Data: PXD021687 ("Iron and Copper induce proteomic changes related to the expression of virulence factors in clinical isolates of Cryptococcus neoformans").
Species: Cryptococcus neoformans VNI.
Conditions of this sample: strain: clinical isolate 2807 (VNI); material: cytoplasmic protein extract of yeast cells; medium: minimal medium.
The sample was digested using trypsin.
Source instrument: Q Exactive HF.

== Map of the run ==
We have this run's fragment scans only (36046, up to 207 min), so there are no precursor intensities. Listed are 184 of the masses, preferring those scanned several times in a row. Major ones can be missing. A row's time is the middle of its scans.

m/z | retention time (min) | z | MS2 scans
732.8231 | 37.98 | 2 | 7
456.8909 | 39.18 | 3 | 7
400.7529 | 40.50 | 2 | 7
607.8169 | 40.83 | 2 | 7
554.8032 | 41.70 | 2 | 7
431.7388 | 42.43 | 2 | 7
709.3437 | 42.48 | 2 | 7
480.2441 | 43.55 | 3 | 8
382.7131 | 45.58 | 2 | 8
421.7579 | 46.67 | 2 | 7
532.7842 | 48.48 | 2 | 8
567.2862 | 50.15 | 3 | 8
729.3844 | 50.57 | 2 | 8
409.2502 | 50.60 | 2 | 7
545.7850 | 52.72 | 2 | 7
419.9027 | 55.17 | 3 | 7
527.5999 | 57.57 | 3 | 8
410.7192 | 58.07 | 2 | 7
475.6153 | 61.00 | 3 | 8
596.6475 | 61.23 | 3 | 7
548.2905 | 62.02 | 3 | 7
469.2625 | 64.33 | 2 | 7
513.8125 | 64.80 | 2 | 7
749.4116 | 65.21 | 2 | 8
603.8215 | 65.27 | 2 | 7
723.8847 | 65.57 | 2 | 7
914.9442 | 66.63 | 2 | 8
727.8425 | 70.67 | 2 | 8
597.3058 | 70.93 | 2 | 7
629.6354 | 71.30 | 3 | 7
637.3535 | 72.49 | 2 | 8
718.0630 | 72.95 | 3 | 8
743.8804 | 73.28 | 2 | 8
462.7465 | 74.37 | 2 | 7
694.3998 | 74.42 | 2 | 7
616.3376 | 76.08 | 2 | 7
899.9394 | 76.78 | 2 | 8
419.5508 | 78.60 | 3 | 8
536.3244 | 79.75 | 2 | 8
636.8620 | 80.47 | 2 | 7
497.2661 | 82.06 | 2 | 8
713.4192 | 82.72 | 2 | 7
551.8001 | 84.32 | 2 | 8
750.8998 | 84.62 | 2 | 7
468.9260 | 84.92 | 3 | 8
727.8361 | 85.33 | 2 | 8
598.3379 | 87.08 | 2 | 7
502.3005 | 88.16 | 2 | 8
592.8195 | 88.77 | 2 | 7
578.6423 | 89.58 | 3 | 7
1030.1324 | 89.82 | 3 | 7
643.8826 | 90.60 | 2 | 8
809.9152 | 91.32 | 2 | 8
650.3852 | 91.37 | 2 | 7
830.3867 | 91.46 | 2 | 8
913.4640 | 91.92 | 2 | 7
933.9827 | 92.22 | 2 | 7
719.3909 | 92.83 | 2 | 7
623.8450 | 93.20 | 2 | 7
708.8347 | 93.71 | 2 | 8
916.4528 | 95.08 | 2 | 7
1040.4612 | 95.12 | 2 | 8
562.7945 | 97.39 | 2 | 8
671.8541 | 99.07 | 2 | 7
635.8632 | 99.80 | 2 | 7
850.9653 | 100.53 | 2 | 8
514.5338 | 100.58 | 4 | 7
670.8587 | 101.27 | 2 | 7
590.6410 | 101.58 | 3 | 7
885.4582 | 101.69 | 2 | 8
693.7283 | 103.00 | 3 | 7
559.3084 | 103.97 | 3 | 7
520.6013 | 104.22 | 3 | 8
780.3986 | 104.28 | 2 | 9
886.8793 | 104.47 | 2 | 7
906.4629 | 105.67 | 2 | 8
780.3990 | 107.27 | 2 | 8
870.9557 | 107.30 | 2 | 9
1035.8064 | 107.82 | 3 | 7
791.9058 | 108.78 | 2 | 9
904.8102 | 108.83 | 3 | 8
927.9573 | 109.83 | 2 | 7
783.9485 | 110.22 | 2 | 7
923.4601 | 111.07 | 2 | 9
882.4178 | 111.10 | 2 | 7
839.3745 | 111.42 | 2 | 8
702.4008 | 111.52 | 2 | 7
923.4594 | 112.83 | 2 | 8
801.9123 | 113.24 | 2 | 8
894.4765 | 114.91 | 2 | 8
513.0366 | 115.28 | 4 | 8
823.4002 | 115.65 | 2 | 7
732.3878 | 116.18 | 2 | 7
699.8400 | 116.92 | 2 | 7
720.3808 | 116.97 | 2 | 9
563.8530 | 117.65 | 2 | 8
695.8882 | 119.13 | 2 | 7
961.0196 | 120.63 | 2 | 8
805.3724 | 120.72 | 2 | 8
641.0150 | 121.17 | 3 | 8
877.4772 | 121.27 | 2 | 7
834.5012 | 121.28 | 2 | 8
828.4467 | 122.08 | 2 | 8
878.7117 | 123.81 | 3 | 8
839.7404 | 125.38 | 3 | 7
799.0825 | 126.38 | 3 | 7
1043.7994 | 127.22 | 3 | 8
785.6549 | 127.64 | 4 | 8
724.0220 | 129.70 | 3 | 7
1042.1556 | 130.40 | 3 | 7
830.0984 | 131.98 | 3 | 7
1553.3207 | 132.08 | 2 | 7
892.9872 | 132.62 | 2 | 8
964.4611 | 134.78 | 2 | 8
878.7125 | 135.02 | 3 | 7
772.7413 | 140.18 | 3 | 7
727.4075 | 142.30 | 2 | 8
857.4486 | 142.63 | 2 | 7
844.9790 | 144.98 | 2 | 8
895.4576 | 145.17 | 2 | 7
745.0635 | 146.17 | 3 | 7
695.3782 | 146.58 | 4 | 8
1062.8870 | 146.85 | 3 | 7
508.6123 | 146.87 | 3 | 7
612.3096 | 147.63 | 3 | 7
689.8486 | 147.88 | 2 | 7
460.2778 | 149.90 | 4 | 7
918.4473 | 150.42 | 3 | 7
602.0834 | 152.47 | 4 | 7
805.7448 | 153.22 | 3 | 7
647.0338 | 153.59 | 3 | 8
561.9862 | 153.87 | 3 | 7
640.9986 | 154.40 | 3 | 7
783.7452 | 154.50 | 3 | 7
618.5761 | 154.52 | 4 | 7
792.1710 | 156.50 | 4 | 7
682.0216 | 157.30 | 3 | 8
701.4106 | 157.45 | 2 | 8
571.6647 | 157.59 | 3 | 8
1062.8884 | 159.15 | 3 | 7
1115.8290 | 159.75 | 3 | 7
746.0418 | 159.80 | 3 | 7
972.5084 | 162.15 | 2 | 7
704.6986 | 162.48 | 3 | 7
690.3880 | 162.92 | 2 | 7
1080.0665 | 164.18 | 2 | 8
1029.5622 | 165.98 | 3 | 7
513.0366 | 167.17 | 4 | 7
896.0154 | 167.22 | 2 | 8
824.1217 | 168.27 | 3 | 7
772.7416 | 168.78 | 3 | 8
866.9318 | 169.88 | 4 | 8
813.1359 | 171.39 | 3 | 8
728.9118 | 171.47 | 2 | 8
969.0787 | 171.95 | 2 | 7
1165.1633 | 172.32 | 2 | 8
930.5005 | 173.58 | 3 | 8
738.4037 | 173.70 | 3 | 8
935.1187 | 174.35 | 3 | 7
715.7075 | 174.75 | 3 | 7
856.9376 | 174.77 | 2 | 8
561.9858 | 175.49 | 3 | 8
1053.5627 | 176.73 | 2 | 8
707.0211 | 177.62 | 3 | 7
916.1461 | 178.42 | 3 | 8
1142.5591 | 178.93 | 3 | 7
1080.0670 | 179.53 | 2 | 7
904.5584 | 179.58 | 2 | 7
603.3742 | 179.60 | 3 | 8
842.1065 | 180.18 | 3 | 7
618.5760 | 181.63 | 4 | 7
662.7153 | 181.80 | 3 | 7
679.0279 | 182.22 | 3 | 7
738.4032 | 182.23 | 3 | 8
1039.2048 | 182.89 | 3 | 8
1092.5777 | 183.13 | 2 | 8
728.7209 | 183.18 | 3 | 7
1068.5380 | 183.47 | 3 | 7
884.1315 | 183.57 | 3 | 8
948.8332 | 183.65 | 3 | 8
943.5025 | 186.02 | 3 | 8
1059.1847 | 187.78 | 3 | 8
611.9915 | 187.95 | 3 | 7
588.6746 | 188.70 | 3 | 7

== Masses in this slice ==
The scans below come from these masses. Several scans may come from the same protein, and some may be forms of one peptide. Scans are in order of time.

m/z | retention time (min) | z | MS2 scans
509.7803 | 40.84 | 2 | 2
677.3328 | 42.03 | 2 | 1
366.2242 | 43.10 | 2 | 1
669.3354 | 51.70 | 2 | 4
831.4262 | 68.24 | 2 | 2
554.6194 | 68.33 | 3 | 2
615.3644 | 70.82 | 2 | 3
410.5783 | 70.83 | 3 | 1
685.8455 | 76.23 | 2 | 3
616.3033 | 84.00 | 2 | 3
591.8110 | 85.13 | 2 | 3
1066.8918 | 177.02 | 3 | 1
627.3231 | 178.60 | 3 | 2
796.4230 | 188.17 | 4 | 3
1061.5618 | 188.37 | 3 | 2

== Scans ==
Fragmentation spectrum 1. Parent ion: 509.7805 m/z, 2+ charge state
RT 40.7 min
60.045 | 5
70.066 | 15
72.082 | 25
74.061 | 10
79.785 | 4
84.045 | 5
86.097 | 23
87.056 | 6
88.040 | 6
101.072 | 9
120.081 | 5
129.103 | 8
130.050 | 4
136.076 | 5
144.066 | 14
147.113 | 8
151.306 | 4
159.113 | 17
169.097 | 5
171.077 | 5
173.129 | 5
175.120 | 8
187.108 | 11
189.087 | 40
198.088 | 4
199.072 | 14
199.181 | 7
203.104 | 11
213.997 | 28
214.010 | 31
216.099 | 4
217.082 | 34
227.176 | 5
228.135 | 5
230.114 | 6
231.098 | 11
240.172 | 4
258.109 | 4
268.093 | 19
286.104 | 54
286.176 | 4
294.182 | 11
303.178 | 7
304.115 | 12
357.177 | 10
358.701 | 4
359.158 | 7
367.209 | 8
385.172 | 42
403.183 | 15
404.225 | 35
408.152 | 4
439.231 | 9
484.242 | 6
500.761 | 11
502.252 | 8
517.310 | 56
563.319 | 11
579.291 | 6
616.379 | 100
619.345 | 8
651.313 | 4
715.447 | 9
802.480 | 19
What each peak is: y1 +R 175.120, y2 +Q 303.178, y3 +T 404.225, y4 +I 517.310, y5 +V 616.379, y6 +V 715.447, y7 +S 802.480, b2 +DT 217.082, b3 +S 304.115, b4 +V 403.183, b5 +V 502.252, b2-18 199.072, b3-18 286.104, b4-18 385.172, b5-18 484.242, a1 88.040, a2 189.087, int(SV-28) 159.113, int(SV-18) 169.097, int(SV) 187.108, int(TQ) 230.114, int(SVV) 286.176, immonium S 60.045, immonium V 72.082, immonium T 74.061, immonium Q-17 84.045, immonium L/I 86.097, immonium Q 101.072
Leading candidate: DTSVVITQR
Est. probability: 0.99
Other possibilities: none found
Protein: Proteasome subunit alpha type (CNAG_04001, J9VJB8)

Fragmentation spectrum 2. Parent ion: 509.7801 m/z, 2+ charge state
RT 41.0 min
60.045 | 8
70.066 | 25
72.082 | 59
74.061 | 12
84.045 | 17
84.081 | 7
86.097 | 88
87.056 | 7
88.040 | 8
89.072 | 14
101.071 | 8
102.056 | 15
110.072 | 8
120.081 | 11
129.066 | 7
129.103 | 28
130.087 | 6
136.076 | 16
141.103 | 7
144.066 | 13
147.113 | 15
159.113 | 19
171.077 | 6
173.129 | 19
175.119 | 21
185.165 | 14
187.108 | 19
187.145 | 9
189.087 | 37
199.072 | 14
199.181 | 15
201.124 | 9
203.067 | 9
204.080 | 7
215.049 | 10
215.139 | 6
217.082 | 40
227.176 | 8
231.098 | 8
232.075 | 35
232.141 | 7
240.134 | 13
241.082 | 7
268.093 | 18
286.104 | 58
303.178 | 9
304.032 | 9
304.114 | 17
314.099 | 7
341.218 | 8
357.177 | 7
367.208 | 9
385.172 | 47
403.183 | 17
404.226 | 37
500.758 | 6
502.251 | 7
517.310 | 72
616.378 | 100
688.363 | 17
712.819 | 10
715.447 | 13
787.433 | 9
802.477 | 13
The same precursor as scan 1 and at about the same time. Shared peaks include that scan's b5, y1, y2, y3, y4, y5, y6 and y7.
What each peak is: y1 +R 175.119, y2 +Q 303.178, y3 +T 404.226, y4 +I 517.310, y5 +V 616.378, y6 +V 715.447, y7 +S 802.477, b2 +DT 217.082, b3 +S 304.114, b4 +V 403.183, b5 +V 502.251, b2-18 199.072, b3-18 286.104, b4-18 385.172, a1 88.040, a2 189.087, int(SV-28) 159.113, int(SV) 187.108, int(IT-28) 187.145, int(IT) 215.139, immonium S 60.045, immonium V 72.082, immonium T 74.061, immonium Q-17 84.045, immonium L/I 86.097, immonium Q 101.071
Leading candidate: DTSVVITQR
Est. probability: 0.99
Other possibilities: none found
Protein: Proteasome subunit alpha type (CNAG_04001, J9VJB8)

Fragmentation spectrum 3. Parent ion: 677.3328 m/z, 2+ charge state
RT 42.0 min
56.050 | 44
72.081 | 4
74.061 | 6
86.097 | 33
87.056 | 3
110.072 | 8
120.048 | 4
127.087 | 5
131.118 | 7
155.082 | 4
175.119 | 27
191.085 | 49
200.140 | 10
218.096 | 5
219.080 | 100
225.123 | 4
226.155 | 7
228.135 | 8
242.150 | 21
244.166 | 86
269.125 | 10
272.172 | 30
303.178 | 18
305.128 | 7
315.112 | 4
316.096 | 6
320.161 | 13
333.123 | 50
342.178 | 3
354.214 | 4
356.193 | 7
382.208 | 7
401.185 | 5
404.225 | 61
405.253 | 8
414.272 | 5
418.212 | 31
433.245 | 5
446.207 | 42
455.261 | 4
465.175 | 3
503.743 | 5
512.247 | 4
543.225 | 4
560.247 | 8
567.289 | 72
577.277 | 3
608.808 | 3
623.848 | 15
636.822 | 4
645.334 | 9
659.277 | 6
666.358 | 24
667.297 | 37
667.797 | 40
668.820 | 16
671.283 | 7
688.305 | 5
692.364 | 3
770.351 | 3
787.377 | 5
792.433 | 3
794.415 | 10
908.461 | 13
What each peak is: y1 +R 175.119, y2 +Q 303.178, y3 +T 404.225, y4 +Y 567.289, y5 +V 666.358, y6 +Q 794.415, y7 +N 908.461, b2 +M(ox)A 219.080, b3 +N 333.123, b4 +I 446.207, b5 +N 560.247, b6 +Q 688.305, b7 +V 787.377, b2-64 155.082, b3-64 269.125, b3-18 315.112, b3-17 316.096, b4-64 382.208, b5-17 543.225, b6-17 671.283, b7-17 770.351, a1 120.048, a2 191.085, a3 305.128, a4 418.212, parent-64^2+ 645.334, parent-17^2+ 668.820, int(NI-28) 200.140, int(NI) 228.135, int(NIN) 342.178, int(INQ) 356.193, int(INQV) 455.261, immonium V 72.081, immonium T 74.061, immonium L/I 86.097, immonium N 87.056
Leading candidate: M(ox)ANINQVYTQR
Est. probability: 0.99
Other possibilities: none found
Protein: Proteasome subunit alpha type (CNAG_04001, J9VJB8)

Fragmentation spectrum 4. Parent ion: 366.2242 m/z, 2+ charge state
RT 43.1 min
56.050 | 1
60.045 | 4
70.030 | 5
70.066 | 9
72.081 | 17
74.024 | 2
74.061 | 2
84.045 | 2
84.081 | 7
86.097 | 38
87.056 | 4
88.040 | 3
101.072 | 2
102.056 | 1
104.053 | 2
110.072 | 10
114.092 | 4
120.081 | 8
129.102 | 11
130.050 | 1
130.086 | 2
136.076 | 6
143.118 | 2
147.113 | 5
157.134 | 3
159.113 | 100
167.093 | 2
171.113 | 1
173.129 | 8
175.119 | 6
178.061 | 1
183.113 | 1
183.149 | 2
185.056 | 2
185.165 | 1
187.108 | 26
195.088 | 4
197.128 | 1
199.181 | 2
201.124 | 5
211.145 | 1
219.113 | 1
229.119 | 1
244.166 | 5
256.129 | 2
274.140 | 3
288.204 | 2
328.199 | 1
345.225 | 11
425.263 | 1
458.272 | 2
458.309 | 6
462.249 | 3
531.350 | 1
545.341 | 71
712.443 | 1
What each peak is: y1 +R 175.119, y2 +I 288.204, y3 +G 345.225, y4 +L 458.309, y5 +S 545.341, b2 +SV 187.108, b3 +S 274.140, y3-17 328.199, b3-18 256.129, a1 60.045, a2 159.113, int(LG-28) 143.118, int(LG) 171.113, int(SL-28) 173.129, int(SL-18) 183.113, int(SL) 201.124, immonium V 72.081, immonium L/I 86.097
Leading candidate: SVSLGIR
Est. probability: 0.99
Other possibilities: none found
Protein: ATP synthase subunit a (ATP6, Q85SZ9)

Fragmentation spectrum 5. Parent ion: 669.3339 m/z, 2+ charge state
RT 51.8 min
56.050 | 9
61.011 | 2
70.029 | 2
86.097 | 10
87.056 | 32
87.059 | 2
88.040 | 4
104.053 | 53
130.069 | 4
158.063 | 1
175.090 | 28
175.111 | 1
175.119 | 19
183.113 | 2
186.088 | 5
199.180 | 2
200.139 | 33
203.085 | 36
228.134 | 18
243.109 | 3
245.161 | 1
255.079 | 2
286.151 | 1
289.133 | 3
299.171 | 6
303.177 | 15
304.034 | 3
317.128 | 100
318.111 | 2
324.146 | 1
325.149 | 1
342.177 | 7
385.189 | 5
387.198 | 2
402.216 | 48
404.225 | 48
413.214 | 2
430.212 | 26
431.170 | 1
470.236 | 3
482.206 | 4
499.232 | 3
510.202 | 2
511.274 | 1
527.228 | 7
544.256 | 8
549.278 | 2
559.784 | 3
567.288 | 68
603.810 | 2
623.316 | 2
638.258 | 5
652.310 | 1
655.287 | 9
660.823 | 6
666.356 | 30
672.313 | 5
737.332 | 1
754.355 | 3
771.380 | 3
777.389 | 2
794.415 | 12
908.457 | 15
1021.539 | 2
Against scan 3, this peptide measures about 16.00 Da lighter. Shared peaks include that scan's y1, y2, y3, y4, y5, y6 and y7. Moved by the same mass: that scan's b2 to 203.085, b3 to 317.128, b4 to 430.212, b5 to 544.256, b6 to 672.313.
What each peak is: y1 +R 175.119, y2 +Q 303.177, y3 +T 404.225, y4 +Y 567.288, y5 +V 666.356, y6 +Q 794.415, y7 +N 908.457, y8 +I 1021.539, y8^2+ 511.274, y10^2+ +AN 603.810, b2 +MA 203.085, b3 +N 317.128, b4 +I 430.212, b5 +N 544.256, b6 +Q 672.313, b7 +V 771.380, y2-17 286.151, y3-17 387.198, y4-18 549.278, y6-17 777.389, y9-17^2+ 559.784, b5-17 527.228, b6-17 655.287, b7-17 754.355, a2 175.090, a3 289.133, a4 402.216, parent-17^2+ 660.823, int(AN) 186.088, int(NI-28) 200.139, int(NI) 228.134, int(NQ) 243.109, int(ANI) 299.171, int(NIN) 342.177, int(ANIN) 413.214, int(NINQ) 470.236, immonium L/I 86.097, immonium N 87.056, immonium M 104.053
Leading candidate: MANINQVYTQR
Est. probability: 0.99
Other possibilities: none found
Protein: Proteasome subunit alpha type (CNAG_04001, J9VJB8)

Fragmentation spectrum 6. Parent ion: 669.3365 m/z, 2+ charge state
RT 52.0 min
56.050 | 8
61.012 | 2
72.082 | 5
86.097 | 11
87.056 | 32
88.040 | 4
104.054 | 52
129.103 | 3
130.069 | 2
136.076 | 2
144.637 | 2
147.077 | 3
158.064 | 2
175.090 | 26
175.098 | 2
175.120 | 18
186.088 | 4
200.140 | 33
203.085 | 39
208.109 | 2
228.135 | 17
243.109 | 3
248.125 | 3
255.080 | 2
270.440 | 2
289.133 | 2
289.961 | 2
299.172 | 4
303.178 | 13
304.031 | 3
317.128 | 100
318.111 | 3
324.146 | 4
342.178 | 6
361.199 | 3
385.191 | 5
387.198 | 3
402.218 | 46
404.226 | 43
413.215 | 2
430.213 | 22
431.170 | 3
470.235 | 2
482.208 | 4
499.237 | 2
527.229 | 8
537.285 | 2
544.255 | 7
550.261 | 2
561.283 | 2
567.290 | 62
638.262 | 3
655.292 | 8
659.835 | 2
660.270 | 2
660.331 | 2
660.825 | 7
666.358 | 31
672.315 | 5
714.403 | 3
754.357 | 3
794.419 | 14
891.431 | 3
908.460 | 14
The same precursor as scan 5 and at about the same time. The peaks in common include scan 5's b6, y1, y2, y3, y4, y5, y6 and y7.
What each peak is: y1 +R 175.120, y2 +Q 303.178, y3 +T 404.226, y4 +Y 567.290, y5 +V 666.358, y6 +Q 794.419, y7 +N 908.460, b2 +MA 203.085, b3 +N 317.128, b4 +I 430.213, b5 +N 544.255, b6 +Q 672.315, y3-17 387.198, y4-17 550.261, y7-17 891.431, b5-17 527.229, b6-17 655.292, b7-17 754.357, a2 175.090, a3 289.133, a4 402.218, parent-18^2+ 660.331, parent-17^2+ 660.825, int(AN) 186.088, int(NI-28) 200.140, int(NI) 228.135, int(NQ) 243.109, int(ANI) 299.172, int(NIN) 342.178, int(ANIN) 413.215, int(NINQ) 470.235, immonium V 72.082, immonium L/I 86.097, immonium N 87.056, immonium M 104.054, immonium Y 136.076
Leading candidate: MANINQVYTQR
Est. probability: 0.99
Other possibilities: none found
Protein: Proteasome subunit alpha type (CNAG_04001, J9VJB8)

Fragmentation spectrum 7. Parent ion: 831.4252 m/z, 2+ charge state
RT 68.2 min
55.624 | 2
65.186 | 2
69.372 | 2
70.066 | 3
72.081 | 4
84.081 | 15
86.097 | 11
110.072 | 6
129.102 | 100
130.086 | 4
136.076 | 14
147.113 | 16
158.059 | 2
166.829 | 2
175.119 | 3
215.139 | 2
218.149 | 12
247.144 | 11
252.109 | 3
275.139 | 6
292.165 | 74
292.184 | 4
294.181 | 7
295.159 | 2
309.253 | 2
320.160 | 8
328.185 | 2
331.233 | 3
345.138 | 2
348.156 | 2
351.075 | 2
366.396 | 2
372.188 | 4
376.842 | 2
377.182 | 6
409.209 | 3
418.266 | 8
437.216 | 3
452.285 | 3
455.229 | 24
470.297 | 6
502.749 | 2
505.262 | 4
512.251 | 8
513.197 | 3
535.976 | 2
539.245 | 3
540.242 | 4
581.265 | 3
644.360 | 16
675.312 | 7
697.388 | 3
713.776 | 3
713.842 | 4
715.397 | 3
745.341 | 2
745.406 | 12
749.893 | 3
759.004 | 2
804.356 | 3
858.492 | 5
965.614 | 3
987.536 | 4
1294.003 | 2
What each peak is: y1 +K 147.113, y2 +A 218.149, y3 +L 331.233, y4 +S 418.266, y6 +PE 644.360, y7 +T 745.406, y8 +I 858.492, y9 +E 987.536, y13^2+ 749.893, b2 +YK 292.165, b3 +Y 455.229, b4 +G 512.251, b5 +Y 675.312, b6 +E 804.356, y1-18 129.102, y1-17 130.086, b2-17 275.139, b3-18 437.216, b12-18^2+ 713.842, int(IT) 215.139, int(YGYE) 513.197, immonium P 70.066, immonium K-17 84.081, immonium L/I 86.097, immonium Y 136.076
Leading candidate: YKYGYEITPESLAK
Est. probability: 0.99
Other possibilities: none found
Protein: Proteasome subunit alpha type (CNAG_04001, J9VJB8)

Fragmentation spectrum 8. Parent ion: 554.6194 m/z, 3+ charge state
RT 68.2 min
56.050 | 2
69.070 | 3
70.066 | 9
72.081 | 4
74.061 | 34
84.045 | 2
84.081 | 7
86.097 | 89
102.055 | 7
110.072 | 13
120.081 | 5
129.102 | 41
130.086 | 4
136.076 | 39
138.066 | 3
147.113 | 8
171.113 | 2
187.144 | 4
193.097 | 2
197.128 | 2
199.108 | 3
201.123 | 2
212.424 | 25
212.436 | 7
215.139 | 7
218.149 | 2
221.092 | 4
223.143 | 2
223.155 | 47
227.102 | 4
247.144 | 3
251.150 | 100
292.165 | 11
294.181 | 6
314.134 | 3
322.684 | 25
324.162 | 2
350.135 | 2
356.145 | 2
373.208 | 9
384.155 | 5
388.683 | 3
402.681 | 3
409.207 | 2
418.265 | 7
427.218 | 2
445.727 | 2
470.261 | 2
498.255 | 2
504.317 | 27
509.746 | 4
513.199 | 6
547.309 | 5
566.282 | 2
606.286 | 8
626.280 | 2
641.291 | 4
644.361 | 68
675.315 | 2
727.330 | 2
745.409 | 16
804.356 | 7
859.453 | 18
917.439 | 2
The same neutral mass as scan 7, in a different charge state and at about the same time. Shared peaks include that scan's b2, b5, b6, y1, y2, y4, y6 and y7.
What each peak is: y1 +K 147.113, y1^2+ 74.061, y2 +A 218.149, y4 +SL 418.265, y5 +E 547.309, y6 +P 644.361, y6^2+ 322.684, y7 +T 745.409, y7^2+ 373.208, b2 +YK 292.165, b5 +YGY 675.315, b6 +E 804.356, b6^2+ 402.681, b7 +I 917.439, b8^2+ +T 509.746, y1-18 129.102, y1-17 130.086, y2-17 201.123, int(TP-28) 171.113, int(IT-28) 187.144, int(YG-28) 193.097, int(IT-18) 197.128, int(TP) 199.108, int(IT) 215.139, int(YG) 221.092, int(PE) 227.102, int(PES) 314.134, int(GYE) 350.135, int(YGY) 384.155, int(PESL) 427.218, int(PESLA) 498.255, int(YGYE) 513.199, immonium P 70.066, immonium E-18 84.045, immonium K-17 84.081, immonium L/I 86.097, immonium E 102.055, immonium Y 136.076
Leading candidate: YKYGYEITPESLAK
Est. probability: 0.99
Other possibilities: none found
Protein: Proteasome subunit alpha type (CNAG_04001, J9VJB8)

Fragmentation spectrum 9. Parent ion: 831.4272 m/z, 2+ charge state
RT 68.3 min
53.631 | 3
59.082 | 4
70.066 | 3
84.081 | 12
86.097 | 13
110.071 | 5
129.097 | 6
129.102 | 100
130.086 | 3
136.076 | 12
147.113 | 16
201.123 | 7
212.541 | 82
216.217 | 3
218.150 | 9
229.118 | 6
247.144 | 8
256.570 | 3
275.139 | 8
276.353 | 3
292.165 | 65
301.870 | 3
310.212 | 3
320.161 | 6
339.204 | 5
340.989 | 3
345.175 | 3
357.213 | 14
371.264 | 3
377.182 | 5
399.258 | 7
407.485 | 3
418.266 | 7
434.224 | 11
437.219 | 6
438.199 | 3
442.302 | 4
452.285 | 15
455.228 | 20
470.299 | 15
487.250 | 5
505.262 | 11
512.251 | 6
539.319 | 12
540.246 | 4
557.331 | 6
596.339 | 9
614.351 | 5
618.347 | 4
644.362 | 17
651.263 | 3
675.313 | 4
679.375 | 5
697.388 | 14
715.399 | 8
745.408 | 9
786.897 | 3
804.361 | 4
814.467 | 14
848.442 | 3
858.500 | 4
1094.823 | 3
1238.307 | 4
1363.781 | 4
The same neutral mass as scan 8, in a different charge state and at about the same time. Recurring here: scan 8's b2, b5, b6, y1, y2, y4, y6 and y7.
What each peak is: y1 +K 147.113, y2 +A 218.150, y4 +SL 418.266, y6 +PE 644.362, y7 +T 745.408, y8 +I 858.500, b2 +YK 292.165, b3 +Y 455.228, b4 +G 512.251, b5 +Y 675.313, b6 +E 804.361, y1-18 129.102, y1-17 130.086, y2-17 201.123, b2-17 275.139, b3-18 437.219, b3-17 438.199, immonium P 70.066, immonium K-17 84.081, immonium L/I 86.097, immonium Y 136.076
Leading candidate: YKYGYEITPESLAK
Est. probability: 0.99
Other possibilities: none found
Protein: Proteasome subunit alpha type (CNAG_04001, J9VJB8)

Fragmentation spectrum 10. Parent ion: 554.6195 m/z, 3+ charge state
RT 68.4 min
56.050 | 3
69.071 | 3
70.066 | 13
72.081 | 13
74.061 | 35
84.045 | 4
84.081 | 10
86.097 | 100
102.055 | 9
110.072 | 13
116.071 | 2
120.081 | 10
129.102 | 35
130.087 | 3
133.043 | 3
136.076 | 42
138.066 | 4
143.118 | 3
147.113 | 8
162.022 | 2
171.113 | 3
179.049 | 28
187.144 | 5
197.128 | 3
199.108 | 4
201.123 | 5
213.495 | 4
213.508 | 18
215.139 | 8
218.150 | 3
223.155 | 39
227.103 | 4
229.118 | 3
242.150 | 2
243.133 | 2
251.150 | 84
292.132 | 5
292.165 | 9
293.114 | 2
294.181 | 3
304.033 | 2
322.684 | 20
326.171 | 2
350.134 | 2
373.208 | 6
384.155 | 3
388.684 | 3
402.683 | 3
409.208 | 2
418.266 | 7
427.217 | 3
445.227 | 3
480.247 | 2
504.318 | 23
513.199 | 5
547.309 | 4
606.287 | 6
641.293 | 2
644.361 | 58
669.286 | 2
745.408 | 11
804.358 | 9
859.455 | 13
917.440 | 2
Same precursor as scan 8 and at about the same time. Recurring here: that scan's y1^2+, y2, y4, y5, y6, y6^2+, y7 and y7^2+.
What each peak is: y1 +K 147.113, y1^2+ 74.061, y2 +A 218.150, y4 +SL 418.266, y5 +E 547.309, y6 +P 644.361, y6^2+ 322.684, y7 +T 745.408, y7^2+ 373.208, b2 +YK 292.165, b6 804.358, b6^2+ 402.683, b7 +I 917.440, y1-18 129.102, y1-17 130.087, y2-17 201.123, int(TP-28) 171.113, int(IT-28) 187.144, int(IT-18) 197.128, int(TP) 199.108, int(IT) 215.139, int(PE) 227.103, int(EI) 243.133, int(YE) 293.114, int(GYE) 350.134, int(YGY) 384.155, int(PESL) 427.217, int(YGYE) 513.199, immonium P 70.066, immonium E-18 84.045, immonium K-17 84.081, immonium L/I 86.097, immonium E 102.055, immonium Y 136.076
Leading candidate: YKYGYEITPESLAK
Est. probability: 0.99
Other possibilities: none found
Protein: Proteasome subunit alpha type (CNAG_04001, J9VJB8)

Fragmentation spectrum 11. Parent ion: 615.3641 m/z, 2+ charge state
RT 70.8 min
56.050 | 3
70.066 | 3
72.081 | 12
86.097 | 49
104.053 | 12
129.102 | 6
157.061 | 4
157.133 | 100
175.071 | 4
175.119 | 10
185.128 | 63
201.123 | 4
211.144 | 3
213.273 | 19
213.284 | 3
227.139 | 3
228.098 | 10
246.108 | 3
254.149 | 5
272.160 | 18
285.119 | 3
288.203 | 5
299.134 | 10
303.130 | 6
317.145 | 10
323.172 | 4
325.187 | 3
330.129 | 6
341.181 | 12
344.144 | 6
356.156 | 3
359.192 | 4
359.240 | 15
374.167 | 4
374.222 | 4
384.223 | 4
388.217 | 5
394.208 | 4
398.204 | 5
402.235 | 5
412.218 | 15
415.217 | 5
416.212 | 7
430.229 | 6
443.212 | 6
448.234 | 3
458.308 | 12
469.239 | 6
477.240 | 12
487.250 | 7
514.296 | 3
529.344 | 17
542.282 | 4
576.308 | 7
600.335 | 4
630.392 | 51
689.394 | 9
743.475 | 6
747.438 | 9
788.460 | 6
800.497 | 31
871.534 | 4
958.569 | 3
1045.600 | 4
What each peak is: y1 +R 175.119, y2 +I 288.203, y3 +A 359.240, y4 +V 458.308, y5 +A 529.344, y6 +T 630.392, y7 +I 743.475, y8 +G 800.497, y9 +A 871.534, y10 +S 958.569, y11 +S 1045.600, b2 +AI 185.128, b3 +S 272.160, b4 +S 359.192, b5 +A 430.229, b6 +G 487.250, b7 +I 600.335, y11-18^2+ 514.296, b3-18 254.149, b4-18 341.181, b5-18 412.218, b6-18 469.239, a2 157.133, a5 402.235, int(SS-18) 157.061, int(SS) 175.071, int(IS) 201.123, int(SSA-18) 228.098, int(SSA) 246.108, int(SSAG) 303.130, immonium V 72.081, immonium L/I 86.097
Leading candidate: AISSAGITAVAIR
Est. probability: 0.99
Other possibilities: none found
Protein: Proteasome subunit alpha type (CNAG_04001, J9VJB8)

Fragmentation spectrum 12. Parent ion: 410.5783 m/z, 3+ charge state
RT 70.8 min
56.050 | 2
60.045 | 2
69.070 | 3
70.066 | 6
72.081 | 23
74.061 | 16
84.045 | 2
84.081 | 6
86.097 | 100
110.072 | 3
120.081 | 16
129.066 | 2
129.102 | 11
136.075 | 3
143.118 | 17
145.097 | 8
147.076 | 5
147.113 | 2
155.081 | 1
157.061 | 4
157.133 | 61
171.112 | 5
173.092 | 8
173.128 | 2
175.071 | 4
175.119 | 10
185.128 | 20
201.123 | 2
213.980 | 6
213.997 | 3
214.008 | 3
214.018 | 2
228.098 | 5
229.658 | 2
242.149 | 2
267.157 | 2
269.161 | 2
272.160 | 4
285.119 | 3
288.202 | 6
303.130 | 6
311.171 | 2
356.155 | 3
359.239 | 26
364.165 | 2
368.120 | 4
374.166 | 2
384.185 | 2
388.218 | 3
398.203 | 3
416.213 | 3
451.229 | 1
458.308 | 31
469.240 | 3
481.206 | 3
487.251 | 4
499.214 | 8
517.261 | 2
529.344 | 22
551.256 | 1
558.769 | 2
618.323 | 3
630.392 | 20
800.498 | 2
The same neutral mass as scan 11, at another charge and at about the same time. Recurring here: scan 11's b6, y1, y2, y3, y4, y5, y6 and y8.
What each peak is: y1 +R 175.119, y2 +I 288.202, y3 +A 359.239, y4 +V 458.308, y4^2+ 229.658, y5 +A 529.344, y6 +T 630.392, y8 +GI 800.498, b2 +AI 185.128, b3 +S 272.160, b6 +SAG 487.251, b6-18 469.240, a2 157.133, int(AG) 129.066, int(GI-28) 143.118, int(TA-28) 145.097, int(SS-28) 147.076, int(TA-18) 155.081, int(SS-18) 157.061, int(GI) 171.112, int(TA) 173.092, int(IS-28) 173.128, int(SS) 175.071, int(IS) 201.123, int(AGI) 242.149, int(SSAG) 303.130, immonium S 60.045, immonium V 72.081, immonium T 74.061, immonium L/I 86.097
Leading candidate: AISSAGITAVAIR
Est. probability: 0.99
Other possibilities: none found
Protein: Proteasome subunit alpha type (CNAG_04001, J9VJB8)

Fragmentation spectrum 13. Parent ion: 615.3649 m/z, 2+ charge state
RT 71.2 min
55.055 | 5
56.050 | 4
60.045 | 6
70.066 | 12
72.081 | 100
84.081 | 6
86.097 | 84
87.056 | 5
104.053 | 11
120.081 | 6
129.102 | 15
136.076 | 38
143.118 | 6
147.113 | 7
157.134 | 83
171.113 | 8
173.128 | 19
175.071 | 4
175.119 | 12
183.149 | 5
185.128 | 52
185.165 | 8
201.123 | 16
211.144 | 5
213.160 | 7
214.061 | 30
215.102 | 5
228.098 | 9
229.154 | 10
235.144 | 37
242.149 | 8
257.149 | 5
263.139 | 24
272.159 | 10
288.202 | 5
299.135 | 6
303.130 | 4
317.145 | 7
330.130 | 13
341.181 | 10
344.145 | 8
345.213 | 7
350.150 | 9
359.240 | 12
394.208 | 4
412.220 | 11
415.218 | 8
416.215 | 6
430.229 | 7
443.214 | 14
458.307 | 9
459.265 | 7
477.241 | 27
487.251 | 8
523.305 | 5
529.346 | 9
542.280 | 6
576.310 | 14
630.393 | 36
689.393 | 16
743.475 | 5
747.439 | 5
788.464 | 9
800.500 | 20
The same precursor as scan 11 and at about the same time. Shared peaks include scan 11's y1, y2, y3, y4, y5, y6, y7 and y8.
What each peak is: y1 +R 175.119, y2 +I 288.202, y3 +A 359.240, y4 +V 458.307, y5 +A 529.346, y6 +T 630.393, y7 +I 743.475, y8 +G 800.500, y11^2+ +SSA 523.305, b2 +AI 185.128, b3 +S 272.159, b5 +SA 430.229, b6 +G 487.251, b4-18 341.181, b5-18 412.220, a2 157.134, int(GI-28) 143.118, int(GI) 171.113, int(IS-28) 173.128, int(SS) 175.071, int(IS) 201.123, int(AGI) 242.149, int(SSAG) 303.130, immonium S 60.045, immonium V 72.081, immonium L/I 86.097
Leading candidate: AISSAGITAVAIR
Est. probability: 0.99
Other possibilities: none found
Protein: Proteasome subunit alpha type (CNAG_04001, J9VJB8)

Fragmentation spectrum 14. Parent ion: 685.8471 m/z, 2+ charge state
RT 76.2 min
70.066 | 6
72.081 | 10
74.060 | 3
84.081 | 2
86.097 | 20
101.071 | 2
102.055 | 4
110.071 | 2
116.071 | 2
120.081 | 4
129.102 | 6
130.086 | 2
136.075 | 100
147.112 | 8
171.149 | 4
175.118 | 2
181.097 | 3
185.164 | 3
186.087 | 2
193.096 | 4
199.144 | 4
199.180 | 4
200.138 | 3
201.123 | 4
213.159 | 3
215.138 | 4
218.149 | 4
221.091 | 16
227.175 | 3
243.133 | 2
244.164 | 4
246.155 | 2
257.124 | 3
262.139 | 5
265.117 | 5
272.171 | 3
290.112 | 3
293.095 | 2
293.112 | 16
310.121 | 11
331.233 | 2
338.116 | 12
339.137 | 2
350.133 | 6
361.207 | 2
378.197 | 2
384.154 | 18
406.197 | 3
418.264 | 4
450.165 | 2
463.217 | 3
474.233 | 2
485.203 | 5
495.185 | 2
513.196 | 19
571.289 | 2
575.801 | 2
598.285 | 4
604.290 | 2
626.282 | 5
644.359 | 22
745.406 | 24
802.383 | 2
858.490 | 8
Relative to scan 7, the neutral mass is about 291.16 Da lighter. Shared peaks include that scan's y1, y2, y3, y4, y6, y7 and y8. Shifted by that mass: scan 7's b4 to 221.091 (b2 here), b5 to 384.154 (b3 here), b6 to 513.196 (b4 here).
What each peak is: y1 +K 147.112, y2 +A 218.149, y3 +L 331.233, y4 +S 418.264, y6 +PE 644.359, y7 +T 745.406, y8 +I 858.490, y10^2+ +YE 575.801, b2 +YG 221.091, b3 +Y 384.154, b4 +E 513.196, b5 +I 626.282, y1-18 129.102, y1-17 130.086, y2-18 200.138, y2-17 201.123, b4-18 495.185, a2 193.096, a4 485.203, a5 598.285, int(IT) 215.138, int(EI) 243.133, int(YE-28) 265.117, int(YE) 293.112, int(GYE) 350.133, int(YEI) 406.197, int(GYEI) 463.217, immonium P 70.066, immonium T 74.060, immonium K-17 84.081, immonium L/I 86.097, immonium E 102.055, immonium Y 136.075
Leading candidate: YGYEITPESLAK
Est. probability: 0.99
Other possibilities: none found
Protein: Proteasome subunit alpha type (CNAG_04001, J9VJB8)

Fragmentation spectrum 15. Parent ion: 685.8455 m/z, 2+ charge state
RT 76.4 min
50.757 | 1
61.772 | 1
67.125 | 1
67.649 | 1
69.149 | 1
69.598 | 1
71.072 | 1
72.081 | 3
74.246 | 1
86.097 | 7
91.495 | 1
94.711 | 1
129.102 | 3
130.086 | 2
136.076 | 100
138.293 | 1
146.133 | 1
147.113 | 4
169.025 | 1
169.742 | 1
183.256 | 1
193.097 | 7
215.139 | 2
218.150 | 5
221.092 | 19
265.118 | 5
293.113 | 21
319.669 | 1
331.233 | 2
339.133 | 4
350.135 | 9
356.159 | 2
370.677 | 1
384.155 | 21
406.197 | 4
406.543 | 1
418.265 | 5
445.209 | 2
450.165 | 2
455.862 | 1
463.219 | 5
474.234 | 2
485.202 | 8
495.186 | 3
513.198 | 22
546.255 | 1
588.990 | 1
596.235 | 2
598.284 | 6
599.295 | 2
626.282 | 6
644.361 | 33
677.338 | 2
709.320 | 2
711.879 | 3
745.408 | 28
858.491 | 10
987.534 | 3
The same precursor as scan 14 and at about the same time. The peaks in common include scan 14's b5, y1, y2, y3, y4, y6, y7 and y8.
What each peak is: y1 +K 147.113, y2 +A 218.150, y3 +L 331.233, y4 +S 418.265, y6 +PE 644.361, y7 +T 745.408, y8 +I 858.491, y9 +E 987.534, b2 +YG 221.092, b3 +Y 384.155, b4 +E 513.198, b5 +I 626.282, y1-18 129.102, y1-17 130.086, b4-18 495.186, b6-18 709.320, a2 193.097, a3 356.159, a4 485.202, a5 598.284, parent-17^2+ 677.338, int(IT) 215.139, int(YE-28) 265.118, int(YE) 293.113, int(GYE) 350.135, int(YEI) 406.197, int(GYEI) 463.219, immonium L/I 86.097, immonium Y 136.076
Leading candidate: YGYEITPESLAK
Est. probability: 0.99
Other possibilities: none found
Protein: Proteasome subunit alpha type (CNAG_04001, J9VJB8)

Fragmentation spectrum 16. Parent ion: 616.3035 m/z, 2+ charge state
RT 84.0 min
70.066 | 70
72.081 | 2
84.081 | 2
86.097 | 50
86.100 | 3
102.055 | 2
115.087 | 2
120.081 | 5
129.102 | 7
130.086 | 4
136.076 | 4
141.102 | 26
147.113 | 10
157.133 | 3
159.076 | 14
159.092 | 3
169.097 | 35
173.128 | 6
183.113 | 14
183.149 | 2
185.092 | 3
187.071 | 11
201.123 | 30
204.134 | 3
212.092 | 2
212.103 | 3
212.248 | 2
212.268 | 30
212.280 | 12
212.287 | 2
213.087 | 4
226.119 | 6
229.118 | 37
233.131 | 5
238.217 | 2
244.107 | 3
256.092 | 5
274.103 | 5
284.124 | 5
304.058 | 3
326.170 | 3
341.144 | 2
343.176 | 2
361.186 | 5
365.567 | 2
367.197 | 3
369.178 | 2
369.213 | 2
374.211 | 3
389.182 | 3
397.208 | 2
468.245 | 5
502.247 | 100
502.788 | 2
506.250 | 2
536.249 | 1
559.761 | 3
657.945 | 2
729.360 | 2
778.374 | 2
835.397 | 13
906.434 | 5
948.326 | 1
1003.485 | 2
What each peak is: y1 +K 147.113, y3 +GY 367.197, y4 +T 468.245, y6 +YF 778.374, y7 +G 835.397, y8 +A 906.434, y9 +P 1003.485, y9^2+ 502.247, y10^2+ +D 559.761, b2 +LD 229.118, b3 +P 326.170, b4 +A 397.208, y1-18 129.102, y1-17 130.086, a2 201.123, a4 369.213, int(PA-28) 141.102, int(TG) 159.076, int(PA) 169.097, int(DP-28) 185.092, int(DP) 213.087, int(PAG) 226.119, int(DPA) 284.124, int(DPAG) 341.144, int(PAGY) 389.182, int(PAGYF) 536.249, immonium P 70.066, immonium K-17 84.081, immonium L/I 86.097, immonium F 120.081, immonium Y 136.076
Leading candidate: LDPAGYFTGYK
Est. probability: 0.99
Other possibilities: none found
Protein: Proteasome subunit alpha type (CNAG_04001, J9VJB8)

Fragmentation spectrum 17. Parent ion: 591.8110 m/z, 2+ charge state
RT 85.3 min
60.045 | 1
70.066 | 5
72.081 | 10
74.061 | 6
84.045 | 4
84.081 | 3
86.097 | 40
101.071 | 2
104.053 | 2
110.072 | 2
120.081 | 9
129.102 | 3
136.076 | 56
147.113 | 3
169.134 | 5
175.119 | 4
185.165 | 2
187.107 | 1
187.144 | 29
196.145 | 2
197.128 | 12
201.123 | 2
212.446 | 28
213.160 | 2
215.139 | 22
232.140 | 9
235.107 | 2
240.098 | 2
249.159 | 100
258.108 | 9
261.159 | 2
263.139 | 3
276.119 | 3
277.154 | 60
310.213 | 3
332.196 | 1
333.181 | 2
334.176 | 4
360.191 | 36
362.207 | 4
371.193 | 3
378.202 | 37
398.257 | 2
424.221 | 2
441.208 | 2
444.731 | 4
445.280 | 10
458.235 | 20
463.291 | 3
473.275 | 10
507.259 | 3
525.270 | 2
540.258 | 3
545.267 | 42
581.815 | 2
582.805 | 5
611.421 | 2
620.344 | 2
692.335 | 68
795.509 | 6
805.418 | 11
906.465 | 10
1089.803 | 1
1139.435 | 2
What each peak is: y1 +R 175.119, y2 +G 232.140, y4 +PE 458.235, y5 +S 545.267, y6 +F 692.335, y7 +I 805.418, y8 +T 906.465, b2 +YL 277.154, b3 +T 378.202, y4-17 441.208, y8-18^2+ 444.731, b3-18 360.191, b4-18 473.275, b5-18 620.344, a2 249.159, parent-18^2+ 582.805, int(LT-28) 187.144, int(LT-18) 197.128, int(LT) 215.139, int(FS) 235.107, int(IF) 261.159, int(TIF) 362.207, immonium S 60.045, immonium P 70.066, immonium T 74.061, immonium E-18 84.045, immonium L/I 86.097, immonium F 120.081, immonium Y 136.076
Leading candidate: YLTIFSPEGR
Est. probability: 0.99
Other possibilities: none found
Protein: Proteasome subunit alpha type (CNAG_04001, J9VJB8)

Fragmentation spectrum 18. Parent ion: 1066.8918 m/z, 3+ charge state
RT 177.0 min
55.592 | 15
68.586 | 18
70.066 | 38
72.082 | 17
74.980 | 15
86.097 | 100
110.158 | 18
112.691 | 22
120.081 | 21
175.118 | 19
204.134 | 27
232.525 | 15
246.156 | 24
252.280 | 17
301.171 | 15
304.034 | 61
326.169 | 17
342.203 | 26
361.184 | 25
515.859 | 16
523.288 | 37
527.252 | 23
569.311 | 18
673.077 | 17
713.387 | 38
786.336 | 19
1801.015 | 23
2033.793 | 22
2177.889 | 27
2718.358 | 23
What each peak is: y1 +R 175.118, y2 +A 246.156, y3 +D 361.184, b3 +LLD 342.203, int(LDP) 326.169, immonium P 70.066, immonium V 72.082, immonium L/I 86.097, immonium F 120.081
Leading candidate: LLDPETITHLFQITPTIGC(cam)VVTGM(ox)IADAR
Est. probability: 0.60
Other possibilities: none of these 0.40
Protein: Proteasome subunit alpha type (CNAG_04001, J9VJB8), if the peptide is right

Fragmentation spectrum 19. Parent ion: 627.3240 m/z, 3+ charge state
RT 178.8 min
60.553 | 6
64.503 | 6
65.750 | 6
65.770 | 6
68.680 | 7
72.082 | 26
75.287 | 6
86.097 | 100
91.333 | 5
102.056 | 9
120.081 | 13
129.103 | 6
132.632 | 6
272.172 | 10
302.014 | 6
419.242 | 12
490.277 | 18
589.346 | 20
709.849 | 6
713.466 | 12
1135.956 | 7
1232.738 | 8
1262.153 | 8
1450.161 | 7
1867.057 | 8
What each peak is: none made
Leading candidate: unknown

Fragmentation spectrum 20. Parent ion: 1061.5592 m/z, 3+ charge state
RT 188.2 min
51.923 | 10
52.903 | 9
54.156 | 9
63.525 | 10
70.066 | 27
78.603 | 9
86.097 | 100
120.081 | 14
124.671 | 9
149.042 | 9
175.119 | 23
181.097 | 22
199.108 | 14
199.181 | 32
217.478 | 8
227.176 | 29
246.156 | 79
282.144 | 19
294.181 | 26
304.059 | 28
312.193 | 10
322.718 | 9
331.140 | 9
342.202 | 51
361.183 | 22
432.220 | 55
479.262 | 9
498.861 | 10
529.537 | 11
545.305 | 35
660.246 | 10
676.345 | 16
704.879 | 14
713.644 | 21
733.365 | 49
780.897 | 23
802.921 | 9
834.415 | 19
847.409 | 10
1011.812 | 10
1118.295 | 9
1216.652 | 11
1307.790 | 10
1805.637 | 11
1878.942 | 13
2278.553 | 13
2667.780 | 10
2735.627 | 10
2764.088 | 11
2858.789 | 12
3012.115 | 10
What each peak is: y1 +R 175.119, y2 +A 246.156, y3 +D 361.183, y3^2+ 181.097, y4 +A 432.220, y5 +I 545.305, y6 +M 676.345, y7 +G 733.365, y8 +T 834.415, y15^2+ 780.897, b2 +LL 227.176, b3 +D 342.202, b12^2+ 704.879, b22-18^2+ 1216.652, a2 199.181, int(TP) 199.108, int(ITP-18) 294.181, int(ITP) 312.193, immonium P 70.066, immonium L/I 86.097, immonium F 120.081
Leading candidate: LLDPETITHLFQITPTIGC(cam)VVTGMIADAR
Est. probability: 0.90
Other possibilities: none found
Protein: Proteasome subunit alpha type (CNAG_04001, J9VJB8)

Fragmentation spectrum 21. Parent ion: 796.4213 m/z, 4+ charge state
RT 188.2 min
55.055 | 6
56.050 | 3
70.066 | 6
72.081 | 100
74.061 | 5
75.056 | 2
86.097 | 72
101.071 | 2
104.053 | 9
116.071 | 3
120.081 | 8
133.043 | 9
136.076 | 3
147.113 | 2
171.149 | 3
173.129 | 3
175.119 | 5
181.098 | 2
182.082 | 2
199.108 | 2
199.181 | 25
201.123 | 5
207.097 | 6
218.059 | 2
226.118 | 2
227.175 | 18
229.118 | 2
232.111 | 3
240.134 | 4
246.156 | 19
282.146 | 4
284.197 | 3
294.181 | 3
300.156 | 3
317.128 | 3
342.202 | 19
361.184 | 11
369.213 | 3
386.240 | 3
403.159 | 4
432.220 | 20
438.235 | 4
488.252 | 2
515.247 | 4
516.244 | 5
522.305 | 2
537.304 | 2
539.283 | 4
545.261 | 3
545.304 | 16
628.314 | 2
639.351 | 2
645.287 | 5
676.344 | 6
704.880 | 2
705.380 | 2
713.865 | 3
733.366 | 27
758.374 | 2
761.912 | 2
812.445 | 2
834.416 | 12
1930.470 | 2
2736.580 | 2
Same neutral mass as scan 20, in a different charge state and at about the same time. Recurring here: scan 20's y2, y3, y3^2+, y4, y5, y6, y7 and y8.
What each peak is: y1 +R 175.119, y2 +A 246.156, y3 +D 361.184, y3^2+ 181.098, y4 +A 432.220, y5 +I 545.304, y6 +M 676.344, y7 +G 733.366, y8 +T 834.416, b2 +LL 227.175, b3 +D 342.202, b12^2+ 704.880, a2 199.181, int(VT-28) 173.129, int(TP) 199.108, int(VT) 201.123, int(GC(cam)) 218.059, int(LD) 229.118, int(TPT-18) 282.146, int(TPT) 300.156, int(GC(cam)V) 317.128, int(PTIG) 369.213, int(PTIGC(cam)V) 628.314, immonium P 70.066, immonium V 72.081, immonium T 74.061, immonium L/I 86.097, immonium Q 101.071, immonium M 104.053, immonium F 120.081, immonium C(cam) 133.043, b12^2+ isotope 705.380
Leading candidate: LLDPETITHLFQITPTIGC(cam)VVTGMIADAR
Est. probability: 0.90
Other possibilities: none found
Protein: Proteasome subunit alpha type (CNAG_04001, J9VJB8)

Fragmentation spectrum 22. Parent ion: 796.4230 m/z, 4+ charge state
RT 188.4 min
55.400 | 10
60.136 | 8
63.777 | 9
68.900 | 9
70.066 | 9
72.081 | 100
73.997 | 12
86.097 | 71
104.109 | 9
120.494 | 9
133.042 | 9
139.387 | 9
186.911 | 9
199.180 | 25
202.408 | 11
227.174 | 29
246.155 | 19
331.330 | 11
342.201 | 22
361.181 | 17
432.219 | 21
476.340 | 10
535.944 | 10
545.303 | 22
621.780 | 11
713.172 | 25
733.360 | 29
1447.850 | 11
The same precursor as scan 21 and at about the same time. Shared peaks include that scan's b2, b3, y2, y3, y4, y5 and y7.
What each peak is: y2 +AR 246.155, y3 +D 361.181, y4 +A 432.219, y5 +I 545.303, y7 +GM 733.360, b2 +LL 227.174, b3 +D 342.201, a2 199.180, immonium P 70.066, immonium V 72.081, immonium L/I 86.097, immonium C(cam) 133.042
Leading candidate: LLDPETITHLFQITPTIGC(cam)VVTGMIADAR
Est. probability: 0.90
Other possibilities: none found
Protein: Proteasome subunit alpha type (CNAG_04001, J9VJB8)

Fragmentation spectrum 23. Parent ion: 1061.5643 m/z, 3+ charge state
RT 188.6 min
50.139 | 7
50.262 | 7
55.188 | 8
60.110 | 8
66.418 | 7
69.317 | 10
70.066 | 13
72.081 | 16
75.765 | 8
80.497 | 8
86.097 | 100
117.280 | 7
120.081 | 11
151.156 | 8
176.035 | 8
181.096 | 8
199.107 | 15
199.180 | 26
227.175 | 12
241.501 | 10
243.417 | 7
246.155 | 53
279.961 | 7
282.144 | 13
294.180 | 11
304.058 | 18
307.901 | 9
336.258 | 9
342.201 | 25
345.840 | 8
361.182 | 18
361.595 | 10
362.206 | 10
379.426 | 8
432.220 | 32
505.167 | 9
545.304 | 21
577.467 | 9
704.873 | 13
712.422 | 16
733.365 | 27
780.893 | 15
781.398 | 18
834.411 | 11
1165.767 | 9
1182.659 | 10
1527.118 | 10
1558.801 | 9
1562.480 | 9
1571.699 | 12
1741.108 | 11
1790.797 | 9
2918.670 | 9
Same neutral mass as scan 22, in a different charge state and at about the same time. Recurring here: scan 22's b2, b3, y2, y3, y4, y5 and y7.
What each peak is: y2 +AR 246.155, y3 +D 361.182, y3^2+ 181.096, y4 +A 432.220, y5 +I 545.304, y7 +GM 733.365, y8 +T 834.411, y15^2+ 780.893, b2 +LL 227.175, b3 +D 342.201, b12^2+ 704.873, a2 199.180, int(TP) 199.107, immonium P 70.066, immonium V 72.081, immonium L/I 86.097, immonium F 120.081, y15^2+ isotope 781.398
Leading candidate: LLDPETITHLFQITPTIGC(cam)VVTGMIADAR
Est. probability: 0.90
Other possibilities: none found
Protein: Proteasome subunit alpha type (CNAG_04001, J9VJB8)

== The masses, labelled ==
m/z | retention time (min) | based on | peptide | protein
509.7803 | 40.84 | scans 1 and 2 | DTSVVITQR | Proteasome subunit alpha type (J9VJB8)
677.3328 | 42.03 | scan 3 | M(ox)ANINQVYTQR | Proteasome subunit alpha type (J9VJB8)
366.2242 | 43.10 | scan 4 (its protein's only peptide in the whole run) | SVSLGIR | ATP6 (rests on one peptide)
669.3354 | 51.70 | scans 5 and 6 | MANINQVYTQR | Proteasome subunit alpha type (J9VJB8)
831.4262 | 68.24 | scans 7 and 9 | YKYGYEITPESLAK | Proteasome subunit alpha type (J9VJB8)
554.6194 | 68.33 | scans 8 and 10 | YKYGYEITPESLAK | Proteasome subunit alpha type (J9VJB8)
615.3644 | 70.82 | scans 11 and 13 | AISSAGITAVAIR | Proteasome subunit alpha type (J9VJB8)
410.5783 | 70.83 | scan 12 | AISSAGITAVAIR | Proteasome subunit alpha type (J9VJB8)
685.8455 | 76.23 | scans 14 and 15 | YGYEITPESLAK | Proteasome subunit alpha type (J9VJB8)
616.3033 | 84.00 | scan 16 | LDPAGYFTGYK | Proteasome subunit alpha type (J9VJB8)
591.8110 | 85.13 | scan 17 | YLTIFSPEGR | Proteasome subunit alpha type (J9VJB8)
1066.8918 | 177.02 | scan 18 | LLDPETITHLFQITPTIGC(cam)VVTGM(ox)IADAR (uncertain) | Proteasome subunit alpha type (J9VJB8), if the peptide is right
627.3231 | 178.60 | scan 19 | unlabelled | -
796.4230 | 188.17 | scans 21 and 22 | LLDPETITHLFQITPTIGC(cam)VVTGMIADAR | Proteasome subunit alpha type (J9VJB8)
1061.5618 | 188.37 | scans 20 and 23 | LLDPETITHLFQITPTIGC(cam)VVTGMIADAR | Proteasome subunit alpha type (J9VJB8)

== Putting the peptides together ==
- Scans 1, 2, 3, 5, 6, 7, 8, 9, 10, 11, 12, 13, 14, 15, 16, 17, 20, 21, 22 and 23: 8 peptides of Proteasome subunit alpha type (CNAG_04001, J9VJB8). These scans cover residues 9-18, 28-40, 43-51, 57-85, 100-113, 115-125 and 151-161 of its 256 residues. Scan 18 may belong here too.